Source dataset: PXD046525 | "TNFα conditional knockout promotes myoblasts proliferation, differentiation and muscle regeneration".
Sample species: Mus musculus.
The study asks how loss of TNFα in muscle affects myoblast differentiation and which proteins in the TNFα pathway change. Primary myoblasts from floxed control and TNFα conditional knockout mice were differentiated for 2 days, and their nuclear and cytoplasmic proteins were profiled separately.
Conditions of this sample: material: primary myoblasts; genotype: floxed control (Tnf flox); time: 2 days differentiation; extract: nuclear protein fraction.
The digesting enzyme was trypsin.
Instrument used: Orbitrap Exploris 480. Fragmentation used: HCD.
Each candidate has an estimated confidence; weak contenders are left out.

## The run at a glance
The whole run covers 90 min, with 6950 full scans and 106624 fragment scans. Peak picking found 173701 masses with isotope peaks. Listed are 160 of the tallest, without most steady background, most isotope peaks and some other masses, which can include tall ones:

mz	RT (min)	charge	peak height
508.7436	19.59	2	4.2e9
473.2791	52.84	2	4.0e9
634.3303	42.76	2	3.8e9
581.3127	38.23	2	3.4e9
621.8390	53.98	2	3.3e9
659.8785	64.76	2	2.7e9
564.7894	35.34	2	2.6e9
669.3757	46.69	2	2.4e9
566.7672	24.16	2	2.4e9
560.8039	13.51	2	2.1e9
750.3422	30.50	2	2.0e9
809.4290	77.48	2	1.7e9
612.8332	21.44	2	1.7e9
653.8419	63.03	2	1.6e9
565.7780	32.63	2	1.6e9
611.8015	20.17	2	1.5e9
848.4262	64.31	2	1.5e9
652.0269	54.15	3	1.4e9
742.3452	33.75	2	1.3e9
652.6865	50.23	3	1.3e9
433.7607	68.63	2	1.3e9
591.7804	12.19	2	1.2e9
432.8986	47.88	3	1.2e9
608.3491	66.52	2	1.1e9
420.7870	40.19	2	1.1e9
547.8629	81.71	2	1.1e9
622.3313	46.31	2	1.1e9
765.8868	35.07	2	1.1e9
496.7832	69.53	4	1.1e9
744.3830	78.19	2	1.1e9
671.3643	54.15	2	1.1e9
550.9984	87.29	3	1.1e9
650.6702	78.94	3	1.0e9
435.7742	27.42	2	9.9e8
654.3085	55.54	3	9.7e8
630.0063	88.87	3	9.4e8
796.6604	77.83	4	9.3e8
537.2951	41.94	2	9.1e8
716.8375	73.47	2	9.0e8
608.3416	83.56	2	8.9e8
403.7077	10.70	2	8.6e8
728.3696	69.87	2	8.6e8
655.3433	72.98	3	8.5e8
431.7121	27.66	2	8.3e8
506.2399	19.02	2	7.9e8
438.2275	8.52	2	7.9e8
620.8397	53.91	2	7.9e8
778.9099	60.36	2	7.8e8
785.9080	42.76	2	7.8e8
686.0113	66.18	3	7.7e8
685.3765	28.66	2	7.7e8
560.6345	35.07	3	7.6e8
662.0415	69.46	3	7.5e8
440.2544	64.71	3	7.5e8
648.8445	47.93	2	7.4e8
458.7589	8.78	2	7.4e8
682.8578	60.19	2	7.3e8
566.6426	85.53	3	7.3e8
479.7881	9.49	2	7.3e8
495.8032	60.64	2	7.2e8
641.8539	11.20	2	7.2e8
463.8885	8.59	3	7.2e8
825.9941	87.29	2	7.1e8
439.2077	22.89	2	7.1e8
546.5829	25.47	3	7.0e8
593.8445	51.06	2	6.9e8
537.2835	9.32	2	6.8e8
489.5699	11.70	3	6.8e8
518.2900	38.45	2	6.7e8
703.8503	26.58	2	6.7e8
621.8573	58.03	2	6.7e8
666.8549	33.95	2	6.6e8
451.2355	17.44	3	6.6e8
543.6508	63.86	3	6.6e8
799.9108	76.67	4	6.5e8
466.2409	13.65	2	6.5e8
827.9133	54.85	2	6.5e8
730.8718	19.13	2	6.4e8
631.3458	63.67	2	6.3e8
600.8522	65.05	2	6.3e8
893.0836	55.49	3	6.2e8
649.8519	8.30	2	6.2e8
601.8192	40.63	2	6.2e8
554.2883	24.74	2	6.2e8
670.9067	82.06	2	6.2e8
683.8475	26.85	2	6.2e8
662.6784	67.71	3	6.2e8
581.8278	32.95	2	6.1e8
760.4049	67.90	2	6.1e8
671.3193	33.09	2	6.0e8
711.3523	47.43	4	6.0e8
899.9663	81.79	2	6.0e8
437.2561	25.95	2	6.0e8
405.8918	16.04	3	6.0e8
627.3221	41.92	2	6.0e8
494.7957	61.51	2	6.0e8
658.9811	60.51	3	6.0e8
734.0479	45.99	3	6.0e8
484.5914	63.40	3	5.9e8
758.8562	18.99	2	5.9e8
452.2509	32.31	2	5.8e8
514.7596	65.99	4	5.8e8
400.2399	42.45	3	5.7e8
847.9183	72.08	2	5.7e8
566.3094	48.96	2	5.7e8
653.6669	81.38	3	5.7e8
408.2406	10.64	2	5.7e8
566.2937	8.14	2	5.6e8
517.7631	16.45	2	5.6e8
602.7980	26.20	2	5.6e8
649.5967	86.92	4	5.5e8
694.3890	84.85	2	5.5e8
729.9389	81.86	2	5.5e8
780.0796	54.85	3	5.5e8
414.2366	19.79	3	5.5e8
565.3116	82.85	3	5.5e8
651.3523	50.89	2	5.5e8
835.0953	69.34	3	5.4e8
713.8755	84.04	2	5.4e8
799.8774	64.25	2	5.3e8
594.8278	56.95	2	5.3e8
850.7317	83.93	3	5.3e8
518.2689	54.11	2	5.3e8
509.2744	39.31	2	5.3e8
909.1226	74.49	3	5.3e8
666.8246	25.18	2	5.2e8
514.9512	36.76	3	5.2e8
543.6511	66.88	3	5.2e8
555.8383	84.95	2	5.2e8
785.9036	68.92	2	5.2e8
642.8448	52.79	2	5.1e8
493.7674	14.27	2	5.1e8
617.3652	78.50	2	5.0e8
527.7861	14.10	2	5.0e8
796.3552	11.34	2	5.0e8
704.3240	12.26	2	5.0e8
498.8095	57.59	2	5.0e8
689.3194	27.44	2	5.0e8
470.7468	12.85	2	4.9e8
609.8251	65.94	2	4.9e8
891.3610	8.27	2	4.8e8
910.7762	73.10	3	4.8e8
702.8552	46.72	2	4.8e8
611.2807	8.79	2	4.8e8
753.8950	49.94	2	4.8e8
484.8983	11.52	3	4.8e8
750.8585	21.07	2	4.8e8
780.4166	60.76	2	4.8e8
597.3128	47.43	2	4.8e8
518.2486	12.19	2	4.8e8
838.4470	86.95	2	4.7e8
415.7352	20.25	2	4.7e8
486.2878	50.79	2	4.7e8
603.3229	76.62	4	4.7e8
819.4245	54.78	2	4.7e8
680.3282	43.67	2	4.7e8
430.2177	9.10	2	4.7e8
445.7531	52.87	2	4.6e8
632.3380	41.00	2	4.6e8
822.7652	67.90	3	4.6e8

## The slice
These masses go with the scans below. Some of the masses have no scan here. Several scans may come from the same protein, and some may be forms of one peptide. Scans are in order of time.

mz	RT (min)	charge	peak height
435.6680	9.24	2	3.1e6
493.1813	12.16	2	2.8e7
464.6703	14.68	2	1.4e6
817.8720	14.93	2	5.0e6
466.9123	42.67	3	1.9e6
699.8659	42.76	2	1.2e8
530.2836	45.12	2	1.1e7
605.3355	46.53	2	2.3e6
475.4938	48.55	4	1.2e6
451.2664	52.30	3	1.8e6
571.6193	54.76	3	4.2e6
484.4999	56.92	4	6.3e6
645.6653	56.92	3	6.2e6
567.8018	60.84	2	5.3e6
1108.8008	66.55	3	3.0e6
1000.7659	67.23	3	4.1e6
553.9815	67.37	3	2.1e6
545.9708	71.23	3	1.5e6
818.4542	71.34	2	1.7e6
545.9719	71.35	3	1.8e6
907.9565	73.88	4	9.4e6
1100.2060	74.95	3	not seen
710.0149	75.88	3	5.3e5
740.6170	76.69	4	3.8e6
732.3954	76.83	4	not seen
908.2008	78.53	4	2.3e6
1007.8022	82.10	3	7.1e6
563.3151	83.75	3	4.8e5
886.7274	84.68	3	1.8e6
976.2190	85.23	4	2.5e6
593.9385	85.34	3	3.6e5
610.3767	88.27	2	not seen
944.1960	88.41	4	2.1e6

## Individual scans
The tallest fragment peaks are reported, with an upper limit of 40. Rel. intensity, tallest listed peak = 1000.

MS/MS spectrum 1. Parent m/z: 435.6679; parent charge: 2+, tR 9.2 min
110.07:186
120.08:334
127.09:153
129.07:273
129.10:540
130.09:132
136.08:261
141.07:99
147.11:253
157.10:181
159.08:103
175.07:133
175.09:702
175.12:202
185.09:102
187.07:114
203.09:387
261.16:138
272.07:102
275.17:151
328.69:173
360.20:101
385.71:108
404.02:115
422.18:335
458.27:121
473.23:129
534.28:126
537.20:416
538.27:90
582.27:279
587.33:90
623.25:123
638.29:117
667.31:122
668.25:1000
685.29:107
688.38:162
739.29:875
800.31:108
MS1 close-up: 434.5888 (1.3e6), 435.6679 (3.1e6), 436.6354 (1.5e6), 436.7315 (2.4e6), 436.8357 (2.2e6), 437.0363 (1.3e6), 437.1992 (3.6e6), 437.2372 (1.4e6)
Rank 1: MAMDSC[+57.0215]R
Certainty: 0.98
Competing matches: n/a
Fragment annotation: 175.09: a2; 175.12: y1; 203.09: b2; 422.18: y3; 668.25: y5; 739.29: y6

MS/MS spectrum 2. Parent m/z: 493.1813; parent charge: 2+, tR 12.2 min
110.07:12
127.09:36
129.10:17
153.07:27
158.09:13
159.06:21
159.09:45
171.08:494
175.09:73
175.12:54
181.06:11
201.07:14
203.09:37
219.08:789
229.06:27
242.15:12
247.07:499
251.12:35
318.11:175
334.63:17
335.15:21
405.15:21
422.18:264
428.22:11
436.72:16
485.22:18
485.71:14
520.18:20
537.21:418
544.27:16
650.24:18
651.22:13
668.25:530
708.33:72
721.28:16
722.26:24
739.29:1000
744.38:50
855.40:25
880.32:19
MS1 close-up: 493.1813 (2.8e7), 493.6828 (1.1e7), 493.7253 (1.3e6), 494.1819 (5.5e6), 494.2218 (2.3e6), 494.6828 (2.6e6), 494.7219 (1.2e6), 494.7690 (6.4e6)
Against scan 1, the neutral mass is about 115.03 Da heavier. Shared peaks include that scan's y1, y3, y5 and y6. Shifted by that mass: that scan's b2 to 318.11 (b3 here).
Rank 1: DMAMDSC[+57.0215]R
Certainty: 0.99
Competing matches: n/a
Fragment annotation: 158.09: y1-NH3; 175.09: internal MA-CO; 175.12: y1; 203.09: internal MA; 219.08: a2; 229.06: b2-H2O; 247.07: b2; 318.11: b3; 334.63: y5^2; 335.15: y2; 405.15: y3-NH3; 422.18: y3; 520.18: y4-NH3; 537.21: y4; 650.24: y5-H2O; 651.22: b6; 668.25: y5; 721.28: y6-H2O; 722.26: y6-NH3; 739.29: y6

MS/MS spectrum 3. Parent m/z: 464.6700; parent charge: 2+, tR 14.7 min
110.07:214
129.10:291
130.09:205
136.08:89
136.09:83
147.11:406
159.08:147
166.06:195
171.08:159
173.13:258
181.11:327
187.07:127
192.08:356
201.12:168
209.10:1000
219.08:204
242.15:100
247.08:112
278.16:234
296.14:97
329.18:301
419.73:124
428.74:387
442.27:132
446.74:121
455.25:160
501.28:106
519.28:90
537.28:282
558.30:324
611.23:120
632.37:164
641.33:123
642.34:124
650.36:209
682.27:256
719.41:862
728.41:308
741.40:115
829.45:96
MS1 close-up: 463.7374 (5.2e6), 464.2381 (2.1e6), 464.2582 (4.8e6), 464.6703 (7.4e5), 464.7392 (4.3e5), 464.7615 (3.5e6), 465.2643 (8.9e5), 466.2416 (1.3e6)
Rank 1: DMAMDSCR
Certainty: 0.45
Competing matches: n/a
Fragment annotation: 219.08: a2; 247.08: b2; 611.23: y5; 682.27: y6

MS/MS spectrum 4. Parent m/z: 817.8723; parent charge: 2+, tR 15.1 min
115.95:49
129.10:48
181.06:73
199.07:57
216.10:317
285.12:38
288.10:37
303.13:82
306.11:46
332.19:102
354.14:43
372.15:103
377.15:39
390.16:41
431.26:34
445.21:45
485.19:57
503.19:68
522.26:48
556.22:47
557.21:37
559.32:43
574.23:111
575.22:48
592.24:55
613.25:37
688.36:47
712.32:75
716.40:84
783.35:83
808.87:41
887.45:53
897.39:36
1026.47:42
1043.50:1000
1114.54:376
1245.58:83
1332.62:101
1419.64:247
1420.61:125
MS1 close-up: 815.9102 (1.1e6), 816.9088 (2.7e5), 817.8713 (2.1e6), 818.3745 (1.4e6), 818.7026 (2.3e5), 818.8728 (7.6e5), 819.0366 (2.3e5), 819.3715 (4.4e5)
Rank 1: SQSSMAPEEEQVANK
Certainty: 0.99
Competing matches: n/a
Fragment annotation: 129.10: y1-H2O; 199.07: b2-NH3; 216.10: b2; 285.12: b3-H2O; 288.10: internal SSM-H2O; 303.13: b3; 306.11: internal SSM; 332.19: y3; 372.15: b4-H2O; 377.15: internal SSMA; 390.16: b4; 431.26: y4; 485.19: internal PEEE; 503.19: b5-H2O; 522.26: y9^2; 559.32: y5; 574.23: b6-H2O; 592.24: b6; 613.25: internal PEEEQ; 688.36: y6; 712.32: internal PEEEQV; 808.87: precursor-H2O^2; 1026.47: y9-NH3; 1043.50: y9; 1114.54: y10; 1245.58: y11; 1332.62: y12; 1419.64: y13

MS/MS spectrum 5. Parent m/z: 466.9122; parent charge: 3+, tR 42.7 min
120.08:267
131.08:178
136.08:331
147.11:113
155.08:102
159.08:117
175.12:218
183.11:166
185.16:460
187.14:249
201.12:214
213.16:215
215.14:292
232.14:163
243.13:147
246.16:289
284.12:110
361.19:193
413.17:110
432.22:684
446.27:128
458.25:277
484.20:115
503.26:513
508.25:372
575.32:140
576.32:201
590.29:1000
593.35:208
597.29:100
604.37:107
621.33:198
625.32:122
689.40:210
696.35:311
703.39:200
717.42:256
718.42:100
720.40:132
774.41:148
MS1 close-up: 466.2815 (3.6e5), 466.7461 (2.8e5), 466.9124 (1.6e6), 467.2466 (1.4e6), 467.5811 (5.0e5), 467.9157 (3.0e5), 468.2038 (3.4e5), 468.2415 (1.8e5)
Rank 1: LVGPEEALSAGEAR
Certainty: 0.99
Competing matches: n/a
Fragment annotation: 131.08: internal SA-CO; 155.08: internal GP; 159.08: internal SA; 175.12: y1; 183.11: internal LS-H2O; 185.16: a2; 201.12: internal LS; 213.16: b2; 246.16: y2; 284.12: internal GPE; 413.17: internal GPEE; 432.22: y4; 503.26: y5; 590.29: y6; 625.32: b6; 696.35: b7; 774.41: y8

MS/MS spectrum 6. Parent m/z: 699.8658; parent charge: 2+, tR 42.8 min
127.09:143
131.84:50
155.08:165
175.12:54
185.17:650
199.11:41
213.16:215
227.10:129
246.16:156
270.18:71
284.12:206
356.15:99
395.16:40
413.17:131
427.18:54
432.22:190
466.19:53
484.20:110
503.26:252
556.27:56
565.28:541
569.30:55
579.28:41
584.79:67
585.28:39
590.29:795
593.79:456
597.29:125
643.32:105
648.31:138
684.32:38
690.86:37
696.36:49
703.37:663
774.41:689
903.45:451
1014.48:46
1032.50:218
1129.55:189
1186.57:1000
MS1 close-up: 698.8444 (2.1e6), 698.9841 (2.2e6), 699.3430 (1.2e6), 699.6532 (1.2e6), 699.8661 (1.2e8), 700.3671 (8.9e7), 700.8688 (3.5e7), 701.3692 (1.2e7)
The same neutral mass as scan 5, in a different charge state and at about the same time. Recurring here: that scan's b2, b7, y1, y2, y4, y5, y6 and y8.
Rank 1: LVGPEEALSAGEAR
Certainty: 0.99
Competing matches: n/a
Fragment annotation: 127.09: internal GP-CO; 155.08: internal GP; 175.12: y1; 185.17: a2; 199.11: internal PE-CO; 213.16: b2; 227.10: internal PE; 246.16: y2; 270.18: b3; 284.12: internal GPE; 356.15: internal PEE; 413.17: internal GPEE; 427.18: internal PEEA; 432.22: y4; 503.26: y5; 556.27: y11-H2O^2; 565.28: y11^2; 584.79: y12-H2O^2; 585.28: y12-NH3^2; 590.29: y6; 593.79: y12^2; 643.32: y13^2; 690.86: precursor-H2O^2; 696.36: b7; 703.37: y7; 774.41: y8; 903.45: y9; 1014.48: y10-H2O; 1032.50: y10; 1129.55: y11; 1186.57: y12

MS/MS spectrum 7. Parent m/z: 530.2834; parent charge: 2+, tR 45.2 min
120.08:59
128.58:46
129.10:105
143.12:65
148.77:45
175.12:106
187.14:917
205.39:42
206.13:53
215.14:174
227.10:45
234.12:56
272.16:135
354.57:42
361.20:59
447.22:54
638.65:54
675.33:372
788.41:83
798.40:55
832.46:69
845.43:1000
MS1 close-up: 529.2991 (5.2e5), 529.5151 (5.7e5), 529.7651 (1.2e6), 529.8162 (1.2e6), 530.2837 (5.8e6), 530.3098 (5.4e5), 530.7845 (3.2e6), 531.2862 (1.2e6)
Rank 1: TLGLGQEWR
Certainty: 0.99
Competing matches: n/a
Fragment annotation: 175.12: y1; 187.14: a2; 215.14: b2; 272.16: b3; 361.20: y2; 675.33: y5; 788.41: y6; 845.43: y7

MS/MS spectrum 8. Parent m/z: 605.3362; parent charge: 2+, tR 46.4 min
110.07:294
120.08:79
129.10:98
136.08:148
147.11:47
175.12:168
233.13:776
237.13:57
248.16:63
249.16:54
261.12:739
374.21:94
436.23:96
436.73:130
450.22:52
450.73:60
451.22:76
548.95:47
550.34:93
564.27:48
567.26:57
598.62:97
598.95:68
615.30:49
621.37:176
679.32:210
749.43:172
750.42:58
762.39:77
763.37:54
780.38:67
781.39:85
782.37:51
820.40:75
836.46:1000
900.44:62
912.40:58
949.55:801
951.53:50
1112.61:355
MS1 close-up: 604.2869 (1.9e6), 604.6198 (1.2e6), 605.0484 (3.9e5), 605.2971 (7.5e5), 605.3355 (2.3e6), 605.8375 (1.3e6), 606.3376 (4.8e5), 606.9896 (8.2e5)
Rank 1: PYISQAYVIR
Certainty: 0.99
Competing matches: n/a
Fragment annotation: 136.08: imm Y; 175.12: y1; 233.13: a2; 261.12: b2; 374.21: b3; 550.34: y4; 621.37: y5; 749.43: y6; 836.46: y7; 949.55: y8; 1112.61: y9

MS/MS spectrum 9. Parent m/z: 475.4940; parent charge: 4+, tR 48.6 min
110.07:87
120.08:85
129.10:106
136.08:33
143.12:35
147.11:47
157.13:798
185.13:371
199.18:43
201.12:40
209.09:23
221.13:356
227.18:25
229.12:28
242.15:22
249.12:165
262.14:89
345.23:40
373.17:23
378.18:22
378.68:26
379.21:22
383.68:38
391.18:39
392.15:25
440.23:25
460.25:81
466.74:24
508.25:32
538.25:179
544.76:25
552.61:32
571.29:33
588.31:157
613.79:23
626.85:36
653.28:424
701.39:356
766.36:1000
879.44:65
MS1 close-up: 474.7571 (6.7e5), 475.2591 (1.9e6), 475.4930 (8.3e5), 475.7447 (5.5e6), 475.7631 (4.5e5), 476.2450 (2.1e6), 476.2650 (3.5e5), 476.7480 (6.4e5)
Rank 1: DKGIFLHLSN[+0.9840]QHEFGR
Certainty: 0.40
Competing matches: n/a
Fragment annotation: 110.07: imm H; 120.08: imm F; 378.18: y6-H2O^2; 378.68: y6-NH3^2; 379.21: y3; 508.25: y4; 544.76: y9^2; 552.61: y14^3

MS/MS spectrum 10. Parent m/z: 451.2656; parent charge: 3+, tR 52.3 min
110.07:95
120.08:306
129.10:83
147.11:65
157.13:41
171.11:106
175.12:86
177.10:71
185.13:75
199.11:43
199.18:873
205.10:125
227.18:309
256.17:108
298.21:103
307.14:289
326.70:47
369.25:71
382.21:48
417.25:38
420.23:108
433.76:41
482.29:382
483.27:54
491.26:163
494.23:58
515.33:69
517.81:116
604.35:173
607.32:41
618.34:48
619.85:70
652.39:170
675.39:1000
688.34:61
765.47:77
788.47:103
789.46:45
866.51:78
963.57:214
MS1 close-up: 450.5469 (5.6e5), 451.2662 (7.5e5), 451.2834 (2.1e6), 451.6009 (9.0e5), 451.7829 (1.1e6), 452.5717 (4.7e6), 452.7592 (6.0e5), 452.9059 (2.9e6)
Rank 1: IGFAPTIHQIVR
Certainty: 0.99
Competing matches: n/a
Fragment annotation: 110.07: imm H; 120.08: imm F; 171.11: b2; 175.12: y1; 326.70: y5^2; 433.76: y7^2; 482.29: y8^2; 483.27: b9^2; 515.33: y4; 517.81: y9^2; 619.85: y11^2; 652.39: y5; 765.47: y6; 866.51: y7; 963.57: y8

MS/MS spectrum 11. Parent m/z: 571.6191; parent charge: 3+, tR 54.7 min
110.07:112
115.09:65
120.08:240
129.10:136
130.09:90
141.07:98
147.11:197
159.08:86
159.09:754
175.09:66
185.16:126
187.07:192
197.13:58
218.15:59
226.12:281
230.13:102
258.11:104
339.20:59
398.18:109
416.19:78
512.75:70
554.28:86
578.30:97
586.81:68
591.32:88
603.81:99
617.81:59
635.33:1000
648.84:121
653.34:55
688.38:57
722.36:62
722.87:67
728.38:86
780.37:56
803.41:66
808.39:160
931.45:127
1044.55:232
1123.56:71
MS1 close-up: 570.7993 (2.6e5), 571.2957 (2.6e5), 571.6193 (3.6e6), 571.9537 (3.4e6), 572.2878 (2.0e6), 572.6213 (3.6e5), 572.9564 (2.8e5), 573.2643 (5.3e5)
Rank 1: ADAWPQLQDHFSAVK
Certainty: 0.99
Competing matches: n/a
Fragment annotation: 110.07: imm H; 120.08: imm F; 129.10: y1-H2O; 130.09: y1-NH3; 147.11: y1; 159.08: a2; 159.09: imm W; 187.07: b2; 226.12: internal PQ; 258.11: b3; 339.20: internal PQL; 578.30: y10-NH3^2; 586.81: y10^2; 635.33: y11^2; 688.38: y6; 728.38: y12^2; 803.41: y7; 931.45: y8; 1044.55: y9

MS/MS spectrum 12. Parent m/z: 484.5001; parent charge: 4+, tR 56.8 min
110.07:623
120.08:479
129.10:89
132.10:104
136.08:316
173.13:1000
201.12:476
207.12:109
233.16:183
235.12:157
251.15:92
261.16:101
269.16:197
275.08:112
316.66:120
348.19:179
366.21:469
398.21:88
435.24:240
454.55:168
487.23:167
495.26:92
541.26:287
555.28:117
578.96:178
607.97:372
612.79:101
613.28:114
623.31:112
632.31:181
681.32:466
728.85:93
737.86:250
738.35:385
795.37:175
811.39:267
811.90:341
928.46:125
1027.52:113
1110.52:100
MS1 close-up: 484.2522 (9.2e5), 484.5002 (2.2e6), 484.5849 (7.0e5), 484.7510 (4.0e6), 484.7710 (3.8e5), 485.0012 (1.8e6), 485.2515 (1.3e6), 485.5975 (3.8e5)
Rank 1: ISLFLHNSEVYHEPHI
Certainty: 0.99
Competing matches: n/a
Fragment annotation: 110.07: imm H; 120.08: imm F; 132.10: y1; 136.08: imm Y; 173.13: a2; 201.12: b2; 207.12: internal PH-CO; 233.16: internal LF-CO; 235.12: internal PH; 251.15: y2-H2O; 261.16: internal LF; 269.16: y2; 316.66: y5^2; 348.19: internal SLF; 366.21: y3; 454.55: y11^3; 495.26: y4; 541.26: y13^3; 578.96: y14^3; 607.97: y15^3; 612.79: y10^2; 632.31: y5; 681.32: y11^2; 728.85: y12-H2O^2; 737.86: y12^2; 738.35: y12^2 isotope; 795.37: y6; 811.39: y13^2; 811.90: y13^2 isotope; 1110.52: y9

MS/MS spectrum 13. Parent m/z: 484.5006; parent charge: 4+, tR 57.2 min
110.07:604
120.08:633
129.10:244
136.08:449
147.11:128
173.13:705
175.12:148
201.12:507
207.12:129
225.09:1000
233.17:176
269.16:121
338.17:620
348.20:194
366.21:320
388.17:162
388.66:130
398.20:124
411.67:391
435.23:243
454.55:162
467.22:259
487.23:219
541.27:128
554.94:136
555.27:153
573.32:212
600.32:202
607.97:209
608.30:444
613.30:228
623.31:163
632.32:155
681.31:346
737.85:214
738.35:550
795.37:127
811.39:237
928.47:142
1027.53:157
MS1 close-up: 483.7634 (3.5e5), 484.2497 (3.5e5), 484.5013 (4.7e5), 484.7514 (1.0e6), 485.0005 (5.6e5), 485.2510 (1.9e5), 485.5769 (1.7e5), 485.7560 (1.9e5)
The same precursor as scan 12 and at about the same time. Recurring here: that scan's y5, y6, y11^2, y11^3, y12^2, y13^2, y13^3 and y15^3.
Rank 1: ISLFLHNSEVYHEPHI
Certainty: 0.99
Competing matches: n/a
Fragment annotation: 110.07: imm H; 120.08: imm F; 136.08: imm Y; 173.13: a2; 201.12: b2; 269.16: y2; 348.20: internal SLF; 366.21: y3; 398.20: y6^2; 454.55: y11^3; 541.27: y13^3; 607.97: y15^3; 632.32: y5; 681.31: y11^2; 737.85: y12^2; 795.37: y6; 811.39: y13^2

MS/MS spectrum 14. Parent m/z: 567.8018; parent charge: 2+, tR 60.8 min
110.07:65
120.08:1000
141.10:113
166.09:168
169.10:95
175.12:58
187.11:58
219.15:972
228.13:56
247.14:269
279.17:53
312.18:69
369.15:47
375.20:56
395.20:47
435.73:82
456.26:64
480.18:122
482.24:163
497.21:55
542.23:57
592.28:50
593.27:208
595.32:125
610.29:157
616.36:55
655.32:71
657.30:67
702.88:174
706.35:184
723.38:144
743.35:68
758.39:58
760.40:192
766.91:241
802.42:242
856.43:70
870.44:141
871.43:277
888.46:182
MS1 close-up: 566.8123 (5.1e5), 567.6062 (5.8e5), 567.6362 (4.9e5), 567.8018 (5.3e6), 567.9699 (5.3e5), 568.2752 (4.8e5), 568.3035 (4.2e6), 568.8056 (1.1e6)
Rank 1: FVQSGSHLLF
Certainty: 0.99
Competing matches: n/a
Fragment annotation: 110.07: imm H; 120.08: imm F; 166.09: y1; 219.15: a2; 228.13: internal VQ; 247.14: b2; 279.17: y2; 369.15: internal SGSH; 375.20: b3; 395.20: internal GSHL; 435.73: y8-H2O^2; 743.35: b7; 760.40: y7; 856.43: b8; 870.44: y8-H2O; 871.43: y8-NH3; 888.46: y8

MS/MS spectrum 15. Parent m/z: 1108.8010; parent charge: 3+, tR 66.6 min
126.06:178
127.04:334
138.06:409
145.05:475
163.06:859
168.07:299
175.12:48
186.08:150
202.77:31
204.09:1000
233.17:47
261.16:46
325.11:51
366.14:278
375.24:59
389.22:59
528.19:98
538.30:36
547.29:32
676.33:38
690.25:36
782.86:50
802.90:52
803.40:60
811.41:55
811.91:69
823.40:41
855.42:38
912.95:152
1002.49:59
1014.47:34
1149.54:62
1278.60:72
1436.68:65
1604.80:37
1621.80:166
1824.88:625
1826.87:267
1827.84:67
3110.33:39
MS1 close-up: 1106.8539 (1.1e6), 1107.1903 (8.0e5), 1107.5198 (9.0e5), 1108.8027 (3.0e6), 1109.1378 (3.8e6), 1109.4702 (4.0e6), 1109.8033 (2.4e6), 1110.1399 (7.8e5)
Rank 1: FLQSAEFFN[+1702.5813]YTVR
Certainty: 0.90
Competing matches: n/a
Fragment annotation: 138.06: HexNAc fragment; 168.07: HexNAc-2H2O; 175.12: y1; 186.08: HexNAc-H2O; 204.09: HexNAc; 233.17: a2; 261.16: b2; 366.14: HexHexNAc; 375.24: y3; 389.22: b3; 528.19: Hex2HexNAc; 538.30: y4; 547.29: b5; 676.33: b6; 811.41: Y0^2; 811.91: Y0^2 isotope; 823.40: b7; 912.95: Y1^2; 1014.47: Y2^2; 1621.80: Y0; 1824.88: Y1

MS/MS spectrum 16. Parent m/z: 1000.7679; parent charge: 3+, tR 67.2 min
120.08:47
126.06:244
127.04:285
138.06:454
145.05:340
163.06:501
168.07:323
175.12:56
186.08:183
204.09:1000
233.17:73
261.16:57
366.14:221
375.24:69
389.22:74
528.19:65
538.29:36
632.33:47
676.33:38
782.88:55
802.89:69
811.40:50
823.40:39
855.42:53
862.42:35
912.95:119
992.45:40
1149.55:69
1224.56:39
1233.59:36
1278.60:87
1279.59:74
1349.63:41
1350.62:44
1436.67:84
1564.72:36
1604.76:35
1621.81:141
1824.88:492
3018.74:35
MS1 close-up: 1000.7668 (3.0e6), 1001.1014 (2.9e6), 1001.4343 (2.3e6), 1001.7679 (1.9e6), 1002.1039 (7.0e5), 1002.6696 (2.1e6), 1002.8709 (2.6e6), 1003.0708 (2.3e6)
Rank 1: FLQSAEFFN[+1378.4757]YTVR
Certainty: 0.90
Competing matches: n/a
Fragment annotation: 120.08: imm F; 138.06: HexNAc fragment; 168.07: HexNAc-2H2O; 175.12: y1; 186.08: HexNAc-H2O; 204.09: HexNAc; 233.17: a2; 261.16: b2; 366.14: HexHexNAc; 375.24: y3; 389.22: b3; 528.19: Hex2HexNAc; 676.33: b6; 811.40: Y0^2; 823.40: b7; 912.95: Y1^2; 1233.59: y10; 1621.81: Y0; 1824.88: Y1

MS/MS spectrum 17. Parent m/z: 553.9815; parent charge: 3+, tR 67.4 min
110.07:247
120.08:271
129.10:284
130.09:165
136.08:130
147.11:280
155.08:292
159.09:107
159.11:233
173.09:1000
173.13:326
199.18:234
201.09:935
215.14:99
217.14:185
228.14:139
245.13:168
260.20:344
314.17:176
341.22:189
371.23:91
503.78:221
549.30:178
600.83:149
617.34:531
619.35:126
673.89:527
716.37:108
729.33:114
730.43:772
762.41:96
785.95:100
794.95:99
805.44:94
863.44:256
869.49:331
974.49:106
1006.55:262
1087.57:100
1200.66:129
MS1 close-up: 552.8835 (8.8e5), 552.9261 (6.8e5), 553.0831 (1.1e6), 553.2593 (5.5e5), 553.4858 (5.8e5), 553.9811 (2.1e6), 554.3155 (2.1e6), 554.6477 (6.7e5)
Rank 1: AELINIHHLMVELK
Certainty: 0.99
Competing matches: n/a
Fragment annotation: 110.07: imm H; 129.10: y1-H2O; 130.09: y1-NH3; 147.11: y1; 173.09: a2; 201.09: b2; 228.14: internal IN; 260.20: y2; 314.17: b3; 341.22: internal LIN; 371.23: y3-H2O; 503.78: y8^2; 617.34: y10^2; 619.35: y5; 673.89: y11^2; 730.43: y12^2; 785.95: y13-H2O^2; 794.95: y13^2; 869.49: y7; 1006.55: y8

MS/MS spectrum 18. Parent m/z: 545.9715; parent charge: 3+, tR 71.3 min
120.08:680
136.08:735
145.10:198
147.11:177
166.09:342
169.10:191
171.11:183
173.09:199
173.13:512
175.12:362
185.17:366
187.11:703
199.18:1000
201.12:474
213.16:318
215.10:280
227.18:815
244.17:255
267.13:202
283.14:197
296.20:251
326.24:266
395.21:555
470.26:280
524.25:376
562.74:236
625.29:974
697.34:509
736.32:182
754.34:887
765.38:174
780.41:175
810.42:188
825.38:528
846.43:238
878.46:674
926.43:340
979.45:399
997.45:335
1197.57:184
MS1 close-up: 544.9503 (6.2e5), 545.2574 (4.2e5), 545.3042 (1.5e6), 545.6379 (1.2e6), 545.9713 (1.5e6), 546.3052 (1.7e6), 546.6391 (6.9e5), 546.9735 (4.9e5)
Rank 1: LLVITVATAETEGYR
Certainty: 0.99
Competing matches: n/a
Fragment annotation: 136.08: imm Y; 145.10: internal AT-CO; 171.11: internal VA; 173.09: internal AT; 173.13: internal TV-CO; 175.12: y1; 185.17: internal LV-CO; 199.18: a2; 201.12: internal TV; 213.16: internal LV; 227.18: b2; 326.24: b3; 395.21: y3; 524.25: y4; 625.29: y5; 736.32: y6-H2O; 754.34: y6; 825.38: y7; 926.43: y8; 979.45: y9-H2O; 997.45: y9; 1197.57: y11

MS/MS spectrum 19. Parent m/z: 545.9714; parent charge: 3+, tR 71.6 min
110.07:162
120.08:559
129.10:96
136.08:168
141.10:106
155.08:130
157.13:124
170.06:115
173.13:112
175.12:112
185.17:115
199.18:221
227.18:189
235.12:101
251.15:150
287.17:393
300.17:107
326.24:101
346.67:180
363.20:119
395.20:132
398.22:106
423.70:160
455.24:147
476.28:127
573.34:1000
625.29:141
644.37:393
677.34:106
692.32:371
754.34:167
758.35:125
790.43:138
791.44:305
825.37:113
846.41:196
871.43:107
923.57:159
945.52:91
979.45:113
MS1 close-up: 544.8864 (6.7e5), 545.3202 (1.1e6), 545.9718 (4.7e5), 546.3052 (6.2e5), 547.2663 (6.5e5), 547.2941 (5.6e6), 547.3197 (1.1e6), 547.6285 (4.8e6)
The same precursor as scan 18 and at about the same time. Recurring here: scan 18's b2, b3, y1, y3, y5, y6 and y7.
Rank 1: LLVITVATAETEGYR
Certainty: 0.99
Competing matches: n/a
Fragment annotation: 136.08: imm Y; 175.12: y1; 199.18: a2; 227.18: b2; 326.24: b3; 395.20: y3; 625.29: y5; 754.34: y6; 825.37: y7; 979.45: y9-H2O

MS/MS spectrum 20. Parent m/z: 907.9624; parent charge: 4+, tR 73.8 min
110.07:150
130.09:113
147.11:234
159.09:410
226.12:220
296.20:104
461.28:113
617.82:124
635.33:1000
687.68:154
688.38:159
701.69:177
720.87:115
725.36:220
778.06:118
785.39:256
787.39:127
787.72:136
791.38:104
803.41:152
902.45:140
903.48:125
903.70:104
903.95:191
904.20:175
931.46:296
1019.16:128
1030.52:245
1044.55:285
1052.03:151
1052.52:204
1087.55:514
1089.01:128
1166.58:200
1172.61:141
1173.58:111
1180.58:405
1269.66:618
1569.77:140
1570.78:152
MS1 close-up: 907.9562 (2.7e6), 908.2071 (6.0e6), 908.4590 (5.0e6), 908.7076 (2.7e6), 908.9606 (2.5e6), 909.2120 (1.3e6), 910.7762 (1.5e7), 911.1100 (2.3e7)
Against scan 11, this peptide measures about 1915.99 Da heavier. Recurring here: that scan's y1, y6, y7, y8, y9 and y11^2.
Rank 1: ISLFLHNSEVYHEPHIADAWPQLQDHFSAVK
Certainty: 0.90
Competing matches: n/a
Fragment annotation: 110.07: imm H; 130.09: y1-NH3; 147.11: y1; 159.09: imm W; 226.12: internal PQ; 296.20: b3-H2O; 461.28: b4; 635.33: y11^2; 688.38: y6; 701.69: b18^3; 720.87: b12^2; 725.36: b19^3; 785.39: b13^2; 787.39: b20^3; 803.41: y7; 902.45: b15^2; 903.70: precursor-NH3^4; 903.95: precursor-NH3^4 isotope; 904.20: precursor-NH3^4 2nd isotope; 931.46: y8; 1019.16: y26^3; 1030.52: y18^2; 1044.55: y9; 1052.03: b18^2; 1087.55: b19^2; 1172.61: y10; 1180.58: b20^2; 1269.66: y11; 1569.77: b13; 1570.78: b13 isotope

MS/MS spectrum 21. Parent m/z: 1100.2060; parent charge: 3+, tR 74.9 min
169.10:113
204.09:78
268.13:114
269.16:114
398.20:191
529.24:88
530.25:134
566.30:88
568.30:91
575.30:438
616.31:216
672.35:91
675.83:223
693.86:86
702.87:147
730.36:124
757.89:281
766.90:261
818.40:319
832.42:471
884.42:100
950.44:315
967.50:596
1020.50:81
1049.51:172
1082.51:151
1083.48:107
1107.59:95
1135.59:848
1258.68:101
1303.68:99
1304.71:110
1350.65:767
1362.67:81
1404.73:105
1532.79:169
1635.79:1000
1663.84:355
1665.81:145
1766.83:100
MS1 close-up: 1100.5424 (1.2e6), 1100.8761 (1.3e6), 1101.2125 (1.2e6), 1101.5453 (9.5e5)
Rank 1: RPSYAPPPTPAPATQMPSTPGFVGYNPYSHL
Certainty: 0.90
Competing matches: n/a
Fragment annotation: 169.10: internal AP; 269.16: y2; 398.20: internal PATQ; 529.24: internal PATQM; 566.30: internal PAPATQ; 568.30: b11^2; 575.30: b5; 616.31: y5; 672.35: b6; 675.83: y12^2; 693.86: b14-H2O^2; 702.87: b14^2; 730.36: y6; 757.89: b15-H2O^2; 766.90: b15^2; 818.40: y15^2; 832.42: b16^2; 950.44: y8; 967.50: b9; 1049.51: y9; 1082.51: y20^2; 1135.59: b11; 1303.68: b13; 1350.65: y12; 1362.67: y26^2; 1404.73: b14; 1532.79: b15; 1635.79: y15; 1663.84: b16; 1766.83: y16

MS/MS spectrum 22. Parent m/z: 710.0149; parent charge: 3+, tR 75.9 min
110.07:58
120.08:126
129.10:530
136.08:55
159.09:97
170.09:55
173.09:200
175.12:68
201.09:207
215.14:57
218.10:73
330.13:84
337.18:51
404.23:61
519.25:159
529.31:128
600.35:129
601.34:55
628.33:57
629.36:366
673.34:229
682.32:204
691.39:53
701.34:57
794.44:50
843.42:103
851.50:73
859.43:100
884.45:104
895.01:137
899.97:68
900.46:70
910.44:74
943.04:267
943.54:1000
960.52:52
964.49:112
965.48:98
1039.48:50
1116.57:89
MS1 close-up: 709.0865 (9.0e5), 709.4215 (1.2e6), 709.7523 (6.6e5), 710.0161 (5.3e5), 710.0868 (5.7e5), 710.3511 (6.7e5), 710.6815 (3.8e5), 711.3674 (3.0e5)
Rank 1: AEEIDAVFHGTVWPQIC[+57.0215]R
Certainty: 0.90
Competing matches: n/a
Fragment annotation: 110.07: imm H; 120.08: imm F; 159.09: imm W; 173.09: a2; 175.12: y1; 201.09: b2; 330.13: b3; 337.18: y5^2; 673.34: y5; 843.42: y14^2; 859.43: y6; 899.97: y15^2; 964.49: y16^2; 1116.57: y9

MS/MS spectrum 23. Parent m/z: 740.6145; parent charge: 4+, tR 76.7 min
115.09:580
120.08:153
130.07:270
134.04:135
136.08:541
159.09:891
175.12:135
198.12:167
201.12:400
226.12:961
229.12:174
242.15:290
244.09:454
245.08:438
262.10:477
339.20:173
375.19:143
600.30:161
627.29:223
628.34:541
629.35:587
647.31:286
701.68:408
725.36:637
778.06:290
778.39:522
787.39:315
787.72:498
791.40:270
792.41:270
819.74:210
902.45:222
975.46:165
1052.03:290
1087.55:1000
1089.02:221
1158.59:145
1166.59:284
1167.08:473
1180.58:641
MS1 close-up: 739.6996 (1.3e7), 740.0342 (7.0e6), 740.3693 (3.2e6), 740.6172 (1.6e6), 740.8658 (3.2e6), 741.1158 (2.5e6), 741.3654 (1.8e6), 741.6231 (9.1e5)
Compared with scan 20, the neutral mass is about 669.39 Da lighter. Shared peaks include scan 20's b15^2, b18^2, b18^3, b19^2, b19^3, b20^2 and b20^3.
Rank 1: ISLFLHNSEVYHEPHIADAWPQLQD
Certainty: 0.90
Competing matches: n/a
Fragment annotation: 120.08: imm F; 134.04: y1; 136.08: imm Y; 159.09: imm W; 198.12: internal PQ-CO; 201.12: b2; 226.12: internal PQ; 229.12: internal EV; 242.15: internal QL; 244.09: y2-H2O; 245.08: y2-NH3; 262.10: y2; 339.20: internal PQL; 375.19: y3; 600.30: y5; 647.31: y11^2; 701.68: b18^3; 725.36: b19^3; 787.39: b20^3; 787.72: b20^3 isotope; 819.74: b21^3; 902.45: b15^2; 1052.03: b18^2; 1087.55: b19^2; 1180.58: b20^2

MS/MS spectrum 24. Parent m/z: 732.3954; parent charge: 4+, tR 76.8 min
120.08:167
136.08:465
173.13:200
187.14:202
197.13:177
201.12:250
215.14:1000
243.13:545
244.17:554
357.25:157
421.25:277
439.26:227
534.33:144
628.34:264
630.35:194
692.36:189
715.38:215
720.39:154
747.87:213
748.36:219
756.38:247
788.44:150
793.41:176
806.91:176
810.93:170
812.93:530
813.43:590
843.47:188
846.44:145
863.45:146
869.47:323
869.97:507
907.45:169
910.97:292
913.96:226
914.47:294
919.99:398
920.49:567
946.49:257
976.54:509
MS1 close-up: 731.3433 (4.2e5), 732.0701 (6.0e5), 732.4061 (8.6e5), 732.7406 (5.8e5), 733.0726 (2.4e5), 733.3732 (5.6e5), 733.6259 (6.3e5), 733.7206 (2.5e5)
Rank 1: NIHGVPGIAQLTLSSLAEHHEVLAEYK
Certainty: 0.60
Competing matches: n/a
Fragment annotation: 136.08: imm Y; 421.25: b9-H2O^2; 788.44: b8; 806.91: y14^2; 863.45: y15^2; 913.96: y16^2

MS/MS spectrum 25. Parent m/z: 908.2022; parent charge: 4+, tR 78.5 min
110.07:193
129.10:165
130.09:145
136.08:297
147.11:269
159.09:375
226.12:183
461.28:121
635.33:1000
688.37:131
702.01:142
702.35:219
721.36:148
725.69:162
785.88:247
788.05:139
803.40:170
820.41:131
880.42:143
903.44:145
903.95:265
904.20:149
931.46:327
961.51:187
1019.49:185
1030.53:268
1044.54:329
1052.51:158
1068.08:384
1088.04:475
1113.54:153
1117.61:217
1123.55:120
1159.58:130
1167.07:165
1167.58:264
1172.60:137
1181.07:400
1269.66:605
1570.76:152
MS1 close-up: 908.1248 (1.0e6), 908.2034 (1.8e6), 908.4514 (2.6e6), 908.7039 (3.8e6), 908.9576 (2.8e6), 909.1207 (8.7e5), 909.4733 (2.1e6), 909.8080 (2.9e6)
Compared with scan 20, the neutral mass is about 0.96 Da heavier. Shared peaks include scan 20's y6, y7, y8, y9, y10, y11, y11^2 and y18^2. Moved by the same mass, divided by the ion's charge: that scan's b12^2 to 721.36, b13 to 1570.76, b13^2 to 785.88, b18^2 to 1052.51, b18^3 to 702.01.
Rank 1: ISLFLHN[+0.9840]SEVYHEPHIADAWPQLQDHFSAVK
Certainty: 0.75
Competing matches: n/a
Fragment annotation: 110.07: imm H; 129.10: y1-H2O; 130.09: y1-NH3; 136.08: imm Y; 147.11: y1; 159.09: imm W; 226.12: internal PQ; 461.28: b4; 635.33: y11^2; 688.37: y6; 702.01: b18^3; 702.35: b18^3 isotope; 721.36: b12^2; 725.69: b19^3; 785.88: b13^2; 803.40: y7; 903.95: precursor-NH3^4; 904.20: precursor-NH3^4 isotope; 931.46: y8; 1019.49: y26^3; 1030.53: y18^2; 1044.54: y9; 1052.51: b18^2; 1088.04: b19^2; 1172.60: y10; 1181.07: b20^2; 1269.66: y11; 1570.76: b13

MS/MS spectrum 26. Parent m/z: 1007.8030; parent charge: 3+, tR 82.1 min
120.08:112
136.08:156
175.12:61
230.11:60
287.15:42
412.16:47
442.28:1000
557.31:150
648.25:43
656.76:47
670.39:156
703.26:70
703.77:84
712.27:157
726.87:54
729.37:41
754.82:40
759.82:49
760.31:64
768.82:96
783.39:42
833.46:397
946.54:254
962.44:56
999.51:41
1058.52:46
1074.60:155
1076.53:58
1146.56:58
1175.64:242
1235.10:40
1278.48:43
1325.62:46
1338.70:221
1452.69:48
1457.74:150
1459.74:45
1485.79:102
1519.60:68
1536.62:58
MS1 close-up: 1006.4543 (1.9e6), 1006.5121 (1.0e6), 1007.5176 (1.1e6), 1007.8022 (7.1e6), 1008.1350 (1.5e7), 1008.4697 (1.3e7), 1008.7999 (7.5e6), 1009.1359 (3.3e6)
Rank 1: QWNYKDDDDDQLFYTQLYLDPGLR
Certainty: 0.99
Competing matches: n/a
Fragment annotation: 120.08: imm F; 136.08: imm Y; 175.12: y1; 230.11: internal TQ; 287.15: a2; 412.16: b3-NH3; 442.28: y4; 557.31: y5; 648.25: b10^2; 670.39: y6; 703.26: b11-H2O^2; 703.77: b11-NH3^2; 712.27: b11^2; 759.82: b12-H2O^2; 760.31: b12-NH3^2; 768.82: b12^2; 833.46: y7; 946.54: y8; 1074.60: y9; 1175.64: y10; 1338.70: y11; 1485.79: y12; 1519.60: b12-NH3; 1536.62: b12

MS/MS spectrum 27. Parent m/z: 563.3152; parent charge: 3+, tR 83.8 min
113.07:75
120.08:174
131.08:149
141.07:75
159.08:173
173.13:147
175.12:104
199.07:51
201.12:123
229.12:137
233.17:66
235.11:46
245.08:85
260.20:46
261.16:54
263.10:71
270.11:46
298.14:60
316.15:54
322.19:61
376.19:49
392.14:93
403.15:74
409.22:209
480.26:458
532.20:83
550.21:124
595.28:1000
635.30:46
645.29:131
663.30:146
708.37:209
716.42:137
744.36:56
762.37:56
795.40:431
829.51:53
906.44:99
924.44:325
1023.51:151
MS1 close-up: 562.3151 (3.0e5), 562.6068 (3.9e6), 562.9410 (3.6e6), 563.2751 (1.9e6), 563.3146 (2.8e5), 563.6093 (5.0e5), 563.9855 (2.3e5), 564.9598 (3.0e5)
Rank 1: IFQNLN[+0.9840]GALDEVILK
Certainty: 0.55
Competing matches: IFQN[+0.9840]LNGALDEVILK (0.10)
Fragment annotation (top candidate): 120.08: imm F; 233.17: a2; 260.20: y2; 261.16: b2; 716.42: y6; 829.51: y7

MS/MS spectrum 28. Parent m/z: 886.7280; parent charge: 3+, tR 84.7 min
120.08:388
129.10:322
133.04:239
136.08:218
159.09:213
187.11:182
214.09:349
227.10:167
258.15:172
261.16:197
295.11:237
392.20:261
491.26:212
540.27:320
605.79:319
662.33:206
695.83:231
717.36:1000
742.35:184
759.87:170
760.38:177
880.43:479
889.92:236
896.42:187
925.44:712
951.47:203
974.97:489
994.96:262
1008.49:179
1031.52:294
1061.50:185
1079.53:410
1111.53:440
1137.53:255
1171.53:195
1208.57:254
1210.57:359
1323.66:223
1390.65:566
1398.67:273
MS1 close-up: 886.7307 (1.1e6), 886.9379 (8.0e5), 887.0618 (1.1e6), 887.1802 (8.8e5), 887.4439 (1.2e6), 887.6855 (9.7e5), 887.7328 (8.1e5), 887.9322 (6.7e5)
Rank 1: SAESFC[+57.0215]WPEWGLAEQYPEVGMGK
Certainty: 0.90
Competing matches: n/a
Fragment annotation: 120.08: imm F; 129.10: y1-H2O; 133.04: imm C(cam); 136.08: imm Y; 159.09: imm W; 187.11: y2-NH3; 392.20: y4; 491.26: y5; 717.36: y7; 880.43: y8; 1008.49: y9; 1137.53: y10; 1208.57: y11

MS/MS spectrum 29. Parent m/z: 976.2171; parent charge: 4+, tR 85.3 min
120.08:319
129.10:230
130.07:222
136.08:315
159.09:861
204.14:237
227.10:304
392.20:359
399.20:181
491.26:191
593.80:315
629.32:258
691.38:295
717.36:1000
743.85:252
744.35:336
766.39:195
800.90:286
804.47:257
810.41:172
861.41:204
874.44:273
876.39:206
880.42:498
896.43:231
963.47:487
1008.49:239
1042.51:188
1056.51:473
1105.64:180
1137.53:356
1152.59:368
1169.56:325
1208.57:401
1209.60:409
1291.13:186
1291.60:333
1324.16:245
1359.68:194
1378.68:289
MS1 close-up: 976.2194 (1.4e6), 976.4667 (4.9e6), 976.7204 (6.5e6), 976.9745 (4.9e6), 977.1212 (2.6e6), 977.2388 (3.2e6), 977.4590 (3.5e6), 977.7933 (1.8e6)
Compared with scan 28, the neutral mass is about 1243.68 Da heavier. Shared peaks include scan 28's y4, y5, y7, y8, y9, y10 and y11.
Rank 1: KFVQSGSHLLFSAESFC[+57.0215]WPEWGLAEQYPEVGMGK
Certainty: 0.90
Competing matches: n/a
Fragment annotation: 120.08: imm F; 129.10: y1-H2O; 136.08: imm Y; 159.09: imm W; 204.14: y2; 227.10: internal PE; 392.20: y4; 491.26: y5; 717.36: y7; 766.39: b14^2; 874.44: b16-H2O^2; 880.42: y8; 963.47: b17^2; 1008.49: y9; 1056.51: b18^2; 1137.53: y10; 1169.56: b20^2; 1208.57: y11; 1378.68: y13

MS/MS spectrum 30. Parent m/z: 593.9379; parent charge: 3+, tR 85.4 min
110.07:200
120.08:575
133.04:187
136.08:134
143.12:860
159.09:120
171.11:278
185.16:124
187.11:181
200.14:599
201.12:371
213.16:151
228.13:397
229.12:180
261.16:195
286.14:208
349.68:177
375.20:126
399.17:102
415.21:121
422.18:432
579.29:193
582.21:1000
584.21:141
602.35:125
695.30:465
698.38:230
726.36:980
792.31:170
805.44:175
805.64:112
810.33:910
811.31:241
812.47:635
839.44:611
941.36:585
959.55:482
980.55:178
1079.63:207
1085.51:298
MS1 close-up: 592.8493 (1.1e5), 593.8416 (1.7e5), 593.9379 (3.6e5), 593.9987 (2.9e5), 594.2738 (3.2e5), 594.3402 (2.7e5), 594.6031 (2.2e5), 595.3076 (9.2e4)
Rank 1: DLVHNFLMDLC[+57.0215]C[+57.0215]SR
Certainty: 0.99
Competing matches: n/a
Fragment annotation: 110.07: imm H; 120.08: imm F; 133.04: imm C(cam); 185.16: internal LV-CO; 201.12: a2; 213.16: internal LV; 229.12: b2; 375.20: internal NFL; 422.18: y3; 579.29: b5; 582.21: y4; 695.30: y5; 726.36: b6; 792.31: y6-H2O; 810.33: y6; 839.44: b7; 941.36: y7; 1085.51: b9

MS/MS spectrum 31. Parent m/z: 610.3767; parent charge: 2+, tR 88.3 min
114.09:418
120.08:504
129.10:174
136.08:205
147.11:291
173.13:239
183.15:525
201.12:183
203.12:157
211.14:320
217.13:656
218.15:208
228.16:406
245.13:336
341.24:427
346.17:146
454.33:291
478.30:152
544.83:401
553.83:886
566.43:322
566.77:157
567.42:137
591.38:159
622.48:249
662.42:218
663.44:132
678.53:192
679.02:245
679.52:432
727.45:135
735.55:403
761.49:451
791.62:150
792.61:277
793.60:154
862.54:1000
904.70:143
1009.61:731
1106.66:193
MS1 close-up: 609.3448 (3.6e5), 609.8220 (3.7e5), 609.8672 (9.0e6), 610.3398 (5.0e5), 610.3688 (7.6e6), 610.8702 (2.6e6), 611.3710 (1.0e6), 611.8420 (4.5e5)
Rank 1: LPFTVALFIAK
Certainty: 0.99
Competing matches: n/a
Fragment annotation: 120.08: imm F; 129.10: y1-H2O; 147.11: y1; 183.15: a2; 201.12: y2-NH3; 211.14: b2; 217.13: internal PF-CO; 218.15: y2; 245.13: internal PF; 478.30: y4; 544.83: y10-H2O^2; 553.83: y10^2; 591.38: y5; 662.42: y6; 761.49: y7; 862.54: y8; 1009.61: y9; 1106.66: y10

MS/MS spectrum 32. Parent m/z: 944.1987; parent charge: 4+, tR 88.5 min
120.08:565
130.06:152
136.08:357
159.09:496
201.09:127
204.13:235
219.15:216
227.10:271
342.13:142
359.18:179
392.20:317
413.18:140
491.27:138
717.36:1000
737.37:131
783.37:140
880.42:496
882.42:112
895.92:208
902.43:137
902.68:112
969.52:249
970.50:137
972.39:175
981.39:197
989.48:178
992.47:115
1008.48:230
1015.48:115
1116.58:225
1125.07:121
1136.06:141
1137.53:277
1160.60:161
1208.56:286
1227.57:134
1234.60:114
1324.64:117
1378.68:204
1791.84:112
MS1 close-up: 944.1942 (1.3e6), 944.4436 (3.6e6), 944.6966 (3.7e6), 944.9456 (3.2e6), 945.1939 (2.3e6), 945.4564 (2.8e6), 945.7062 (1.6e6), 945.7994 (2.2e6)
Relative to scan 29, the neutral mass is about 128.07 Da lighter. The peaks in common include scan 29's y4, y5, y7, y8, y9, y10, y11 and y13. Moved by the same mass, divided by the ion's charge: that scan's b18^2 to 992.47 (b17^2 here).
Rank 1: FVQSGSHLLFSAESFC[+57.0215]WPEWGLAEQYPEVGMGK
Certainty: 0.90
Competing matches: n/a
Fragment annotation: 120.08: imm F; 136.08: imm Y; 159.09: imm W; 201.09: internal AE; 204.13: y2; 219.15: a2; 227.10: internal PE; 359.18: y7^2; 392.20: y4; 413.18: internal WPE; 491.27: y5; 717.36: y7; 880.42: y8; 895.92: y16^2; 969.52: b9; 992.47: b17^2; 1008.48: y9; 1116.58: b10; 1137.53: y10; 1208.56: y11; 1378.68: y13

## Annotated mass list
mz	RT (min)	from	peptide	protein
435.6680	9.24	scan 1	MAMDSC[+57.0215]R	Plod3
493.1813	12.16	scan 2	DMAMDSC[+57.0215]R	Plod3
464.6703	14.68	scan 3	DMAMDSCR (only a guess)	Plod3, if the peptide is right
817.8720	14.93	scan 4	SQSSMAPEEEQVANK	Smarce1
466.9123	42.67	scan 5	LVGPEEALSAGEAR	Plod3
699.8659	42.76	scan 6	LVGPEEALSAGEAR	Plod3
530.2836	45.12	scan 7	TLGLGQEWR	Plod3
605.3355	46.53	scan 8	PYISQAYVIR	Plod3
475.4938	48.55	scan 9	DKGIFLHLSN[+0.9840]QHEFGR (only a guess)	Plod3, if the peptide is right
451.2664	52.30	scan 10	IGFAPTIHQIVR	Plod3
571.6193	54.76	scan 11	ADAWPQLQDHFSAVK	Plod3
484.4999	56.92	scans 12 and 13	ISLFLHNSEVYHEPHI	Plod3
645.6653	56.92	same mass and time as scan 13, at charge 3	ISLFLHNSEVYHEPHI	Plod3
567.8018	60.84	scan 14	FVQSGSHLLF	Plod3
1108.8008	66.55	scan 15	FLQSAEFFN[+1702.5813]YTVR	Plod3
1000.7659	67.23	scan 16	FLQSAEFFN[+1378.4757]YTVR	Plod3
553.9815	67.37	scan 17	AELINIHHLMVELK	Vps52
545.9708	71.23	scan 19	LLVITVATAETEGYR	Plod3
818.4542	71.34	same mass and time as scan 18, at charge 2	LLVITVATAETEGYR	Plod3
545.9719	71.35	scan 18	LLVITVATAETEGYR	Plod3
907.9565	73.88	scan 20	ISLFLHNSEVYHEPHIADAWPQLQDHFSAVK	Plod3
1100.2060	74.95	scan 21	RPSYAPPPTPAPATQMPSTPGFVGYNPYSHL	Smarce1
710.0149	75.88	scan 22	AEEIDAVFHGTVWPQIC[+57.0215]R	Utp20
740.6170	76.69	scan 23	ISLFLHNSEVYHEPHIADAWPQLQD	Plod3
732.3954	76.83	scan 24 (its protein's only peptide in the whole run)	NIHGVPGIAQLTLSSLAEHHEVLAEYK (uncertain)	Qtrt2, if the peptide is right (rests on one peptide)
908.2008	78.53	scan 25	ISLFLHN[+0.9840]SEVYHEPHIADAWPQLQDHFSAVK (uncertain)	Plod3, if the peptide is right
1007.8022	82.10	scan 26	QWNYKDDDDDQLFYTQLYLDPGLR	Plod3
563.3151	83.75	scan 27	IFQNLN[+0.9840]GALDEVILK (uncertain)	Plod3, if the peptide is right
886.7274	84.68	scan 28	SAESFC[+57.0215]WPEWGLAEQYPEVGMGK	Plod3
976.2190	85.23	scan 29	KFVQSGSHLLFSAESFC[+57.0215]WPEWGLAEQYPEVGMGK	Plod3
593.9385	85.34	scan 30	DLVHNFLMDLC[+57.0215]C[+57.0215]SR	Urb1
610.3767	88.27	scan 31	LPFTVALFIAK	Urb1
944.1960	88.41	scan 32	FVQSGSHLLFSAESFC[+57.0215]WPEWGLAEQYPEVGMGK	Plod3

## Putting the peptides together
- Scans 1, 2, 5, 6, 7, 8, 10, 11, 12, 13, 14, 15, 16, 18, 19, 20, 23, 26, 28, 29 and 32: 17 peptides of Multifunctional procollagen lysine hydroxylase and glycosyltransferase LH3 (Plod3, Q9R0E1). These scans cover residues 42-56, 58-79, 131-164, 173-208, 331-383 and 462-471 of its 741 residues. Scans 3, 9, 25 and 27 may belong here too.
- Scans 4 and 21: 2 peptides of SWI/SNF-related matrix-associated actin-dependent regulator of chromatin subfamily E member 1 (Smarce1, O54941). These scans cover residues 4-34 and 314-328 of its 411 residues.
- Scans 30 and 31: 2 peptides of Nucleolar pre-ribosomal-associated protein 1 (Urb1, Q571H0). These scans cover residues 305-318 and 1725-1735 of its 2274 residues.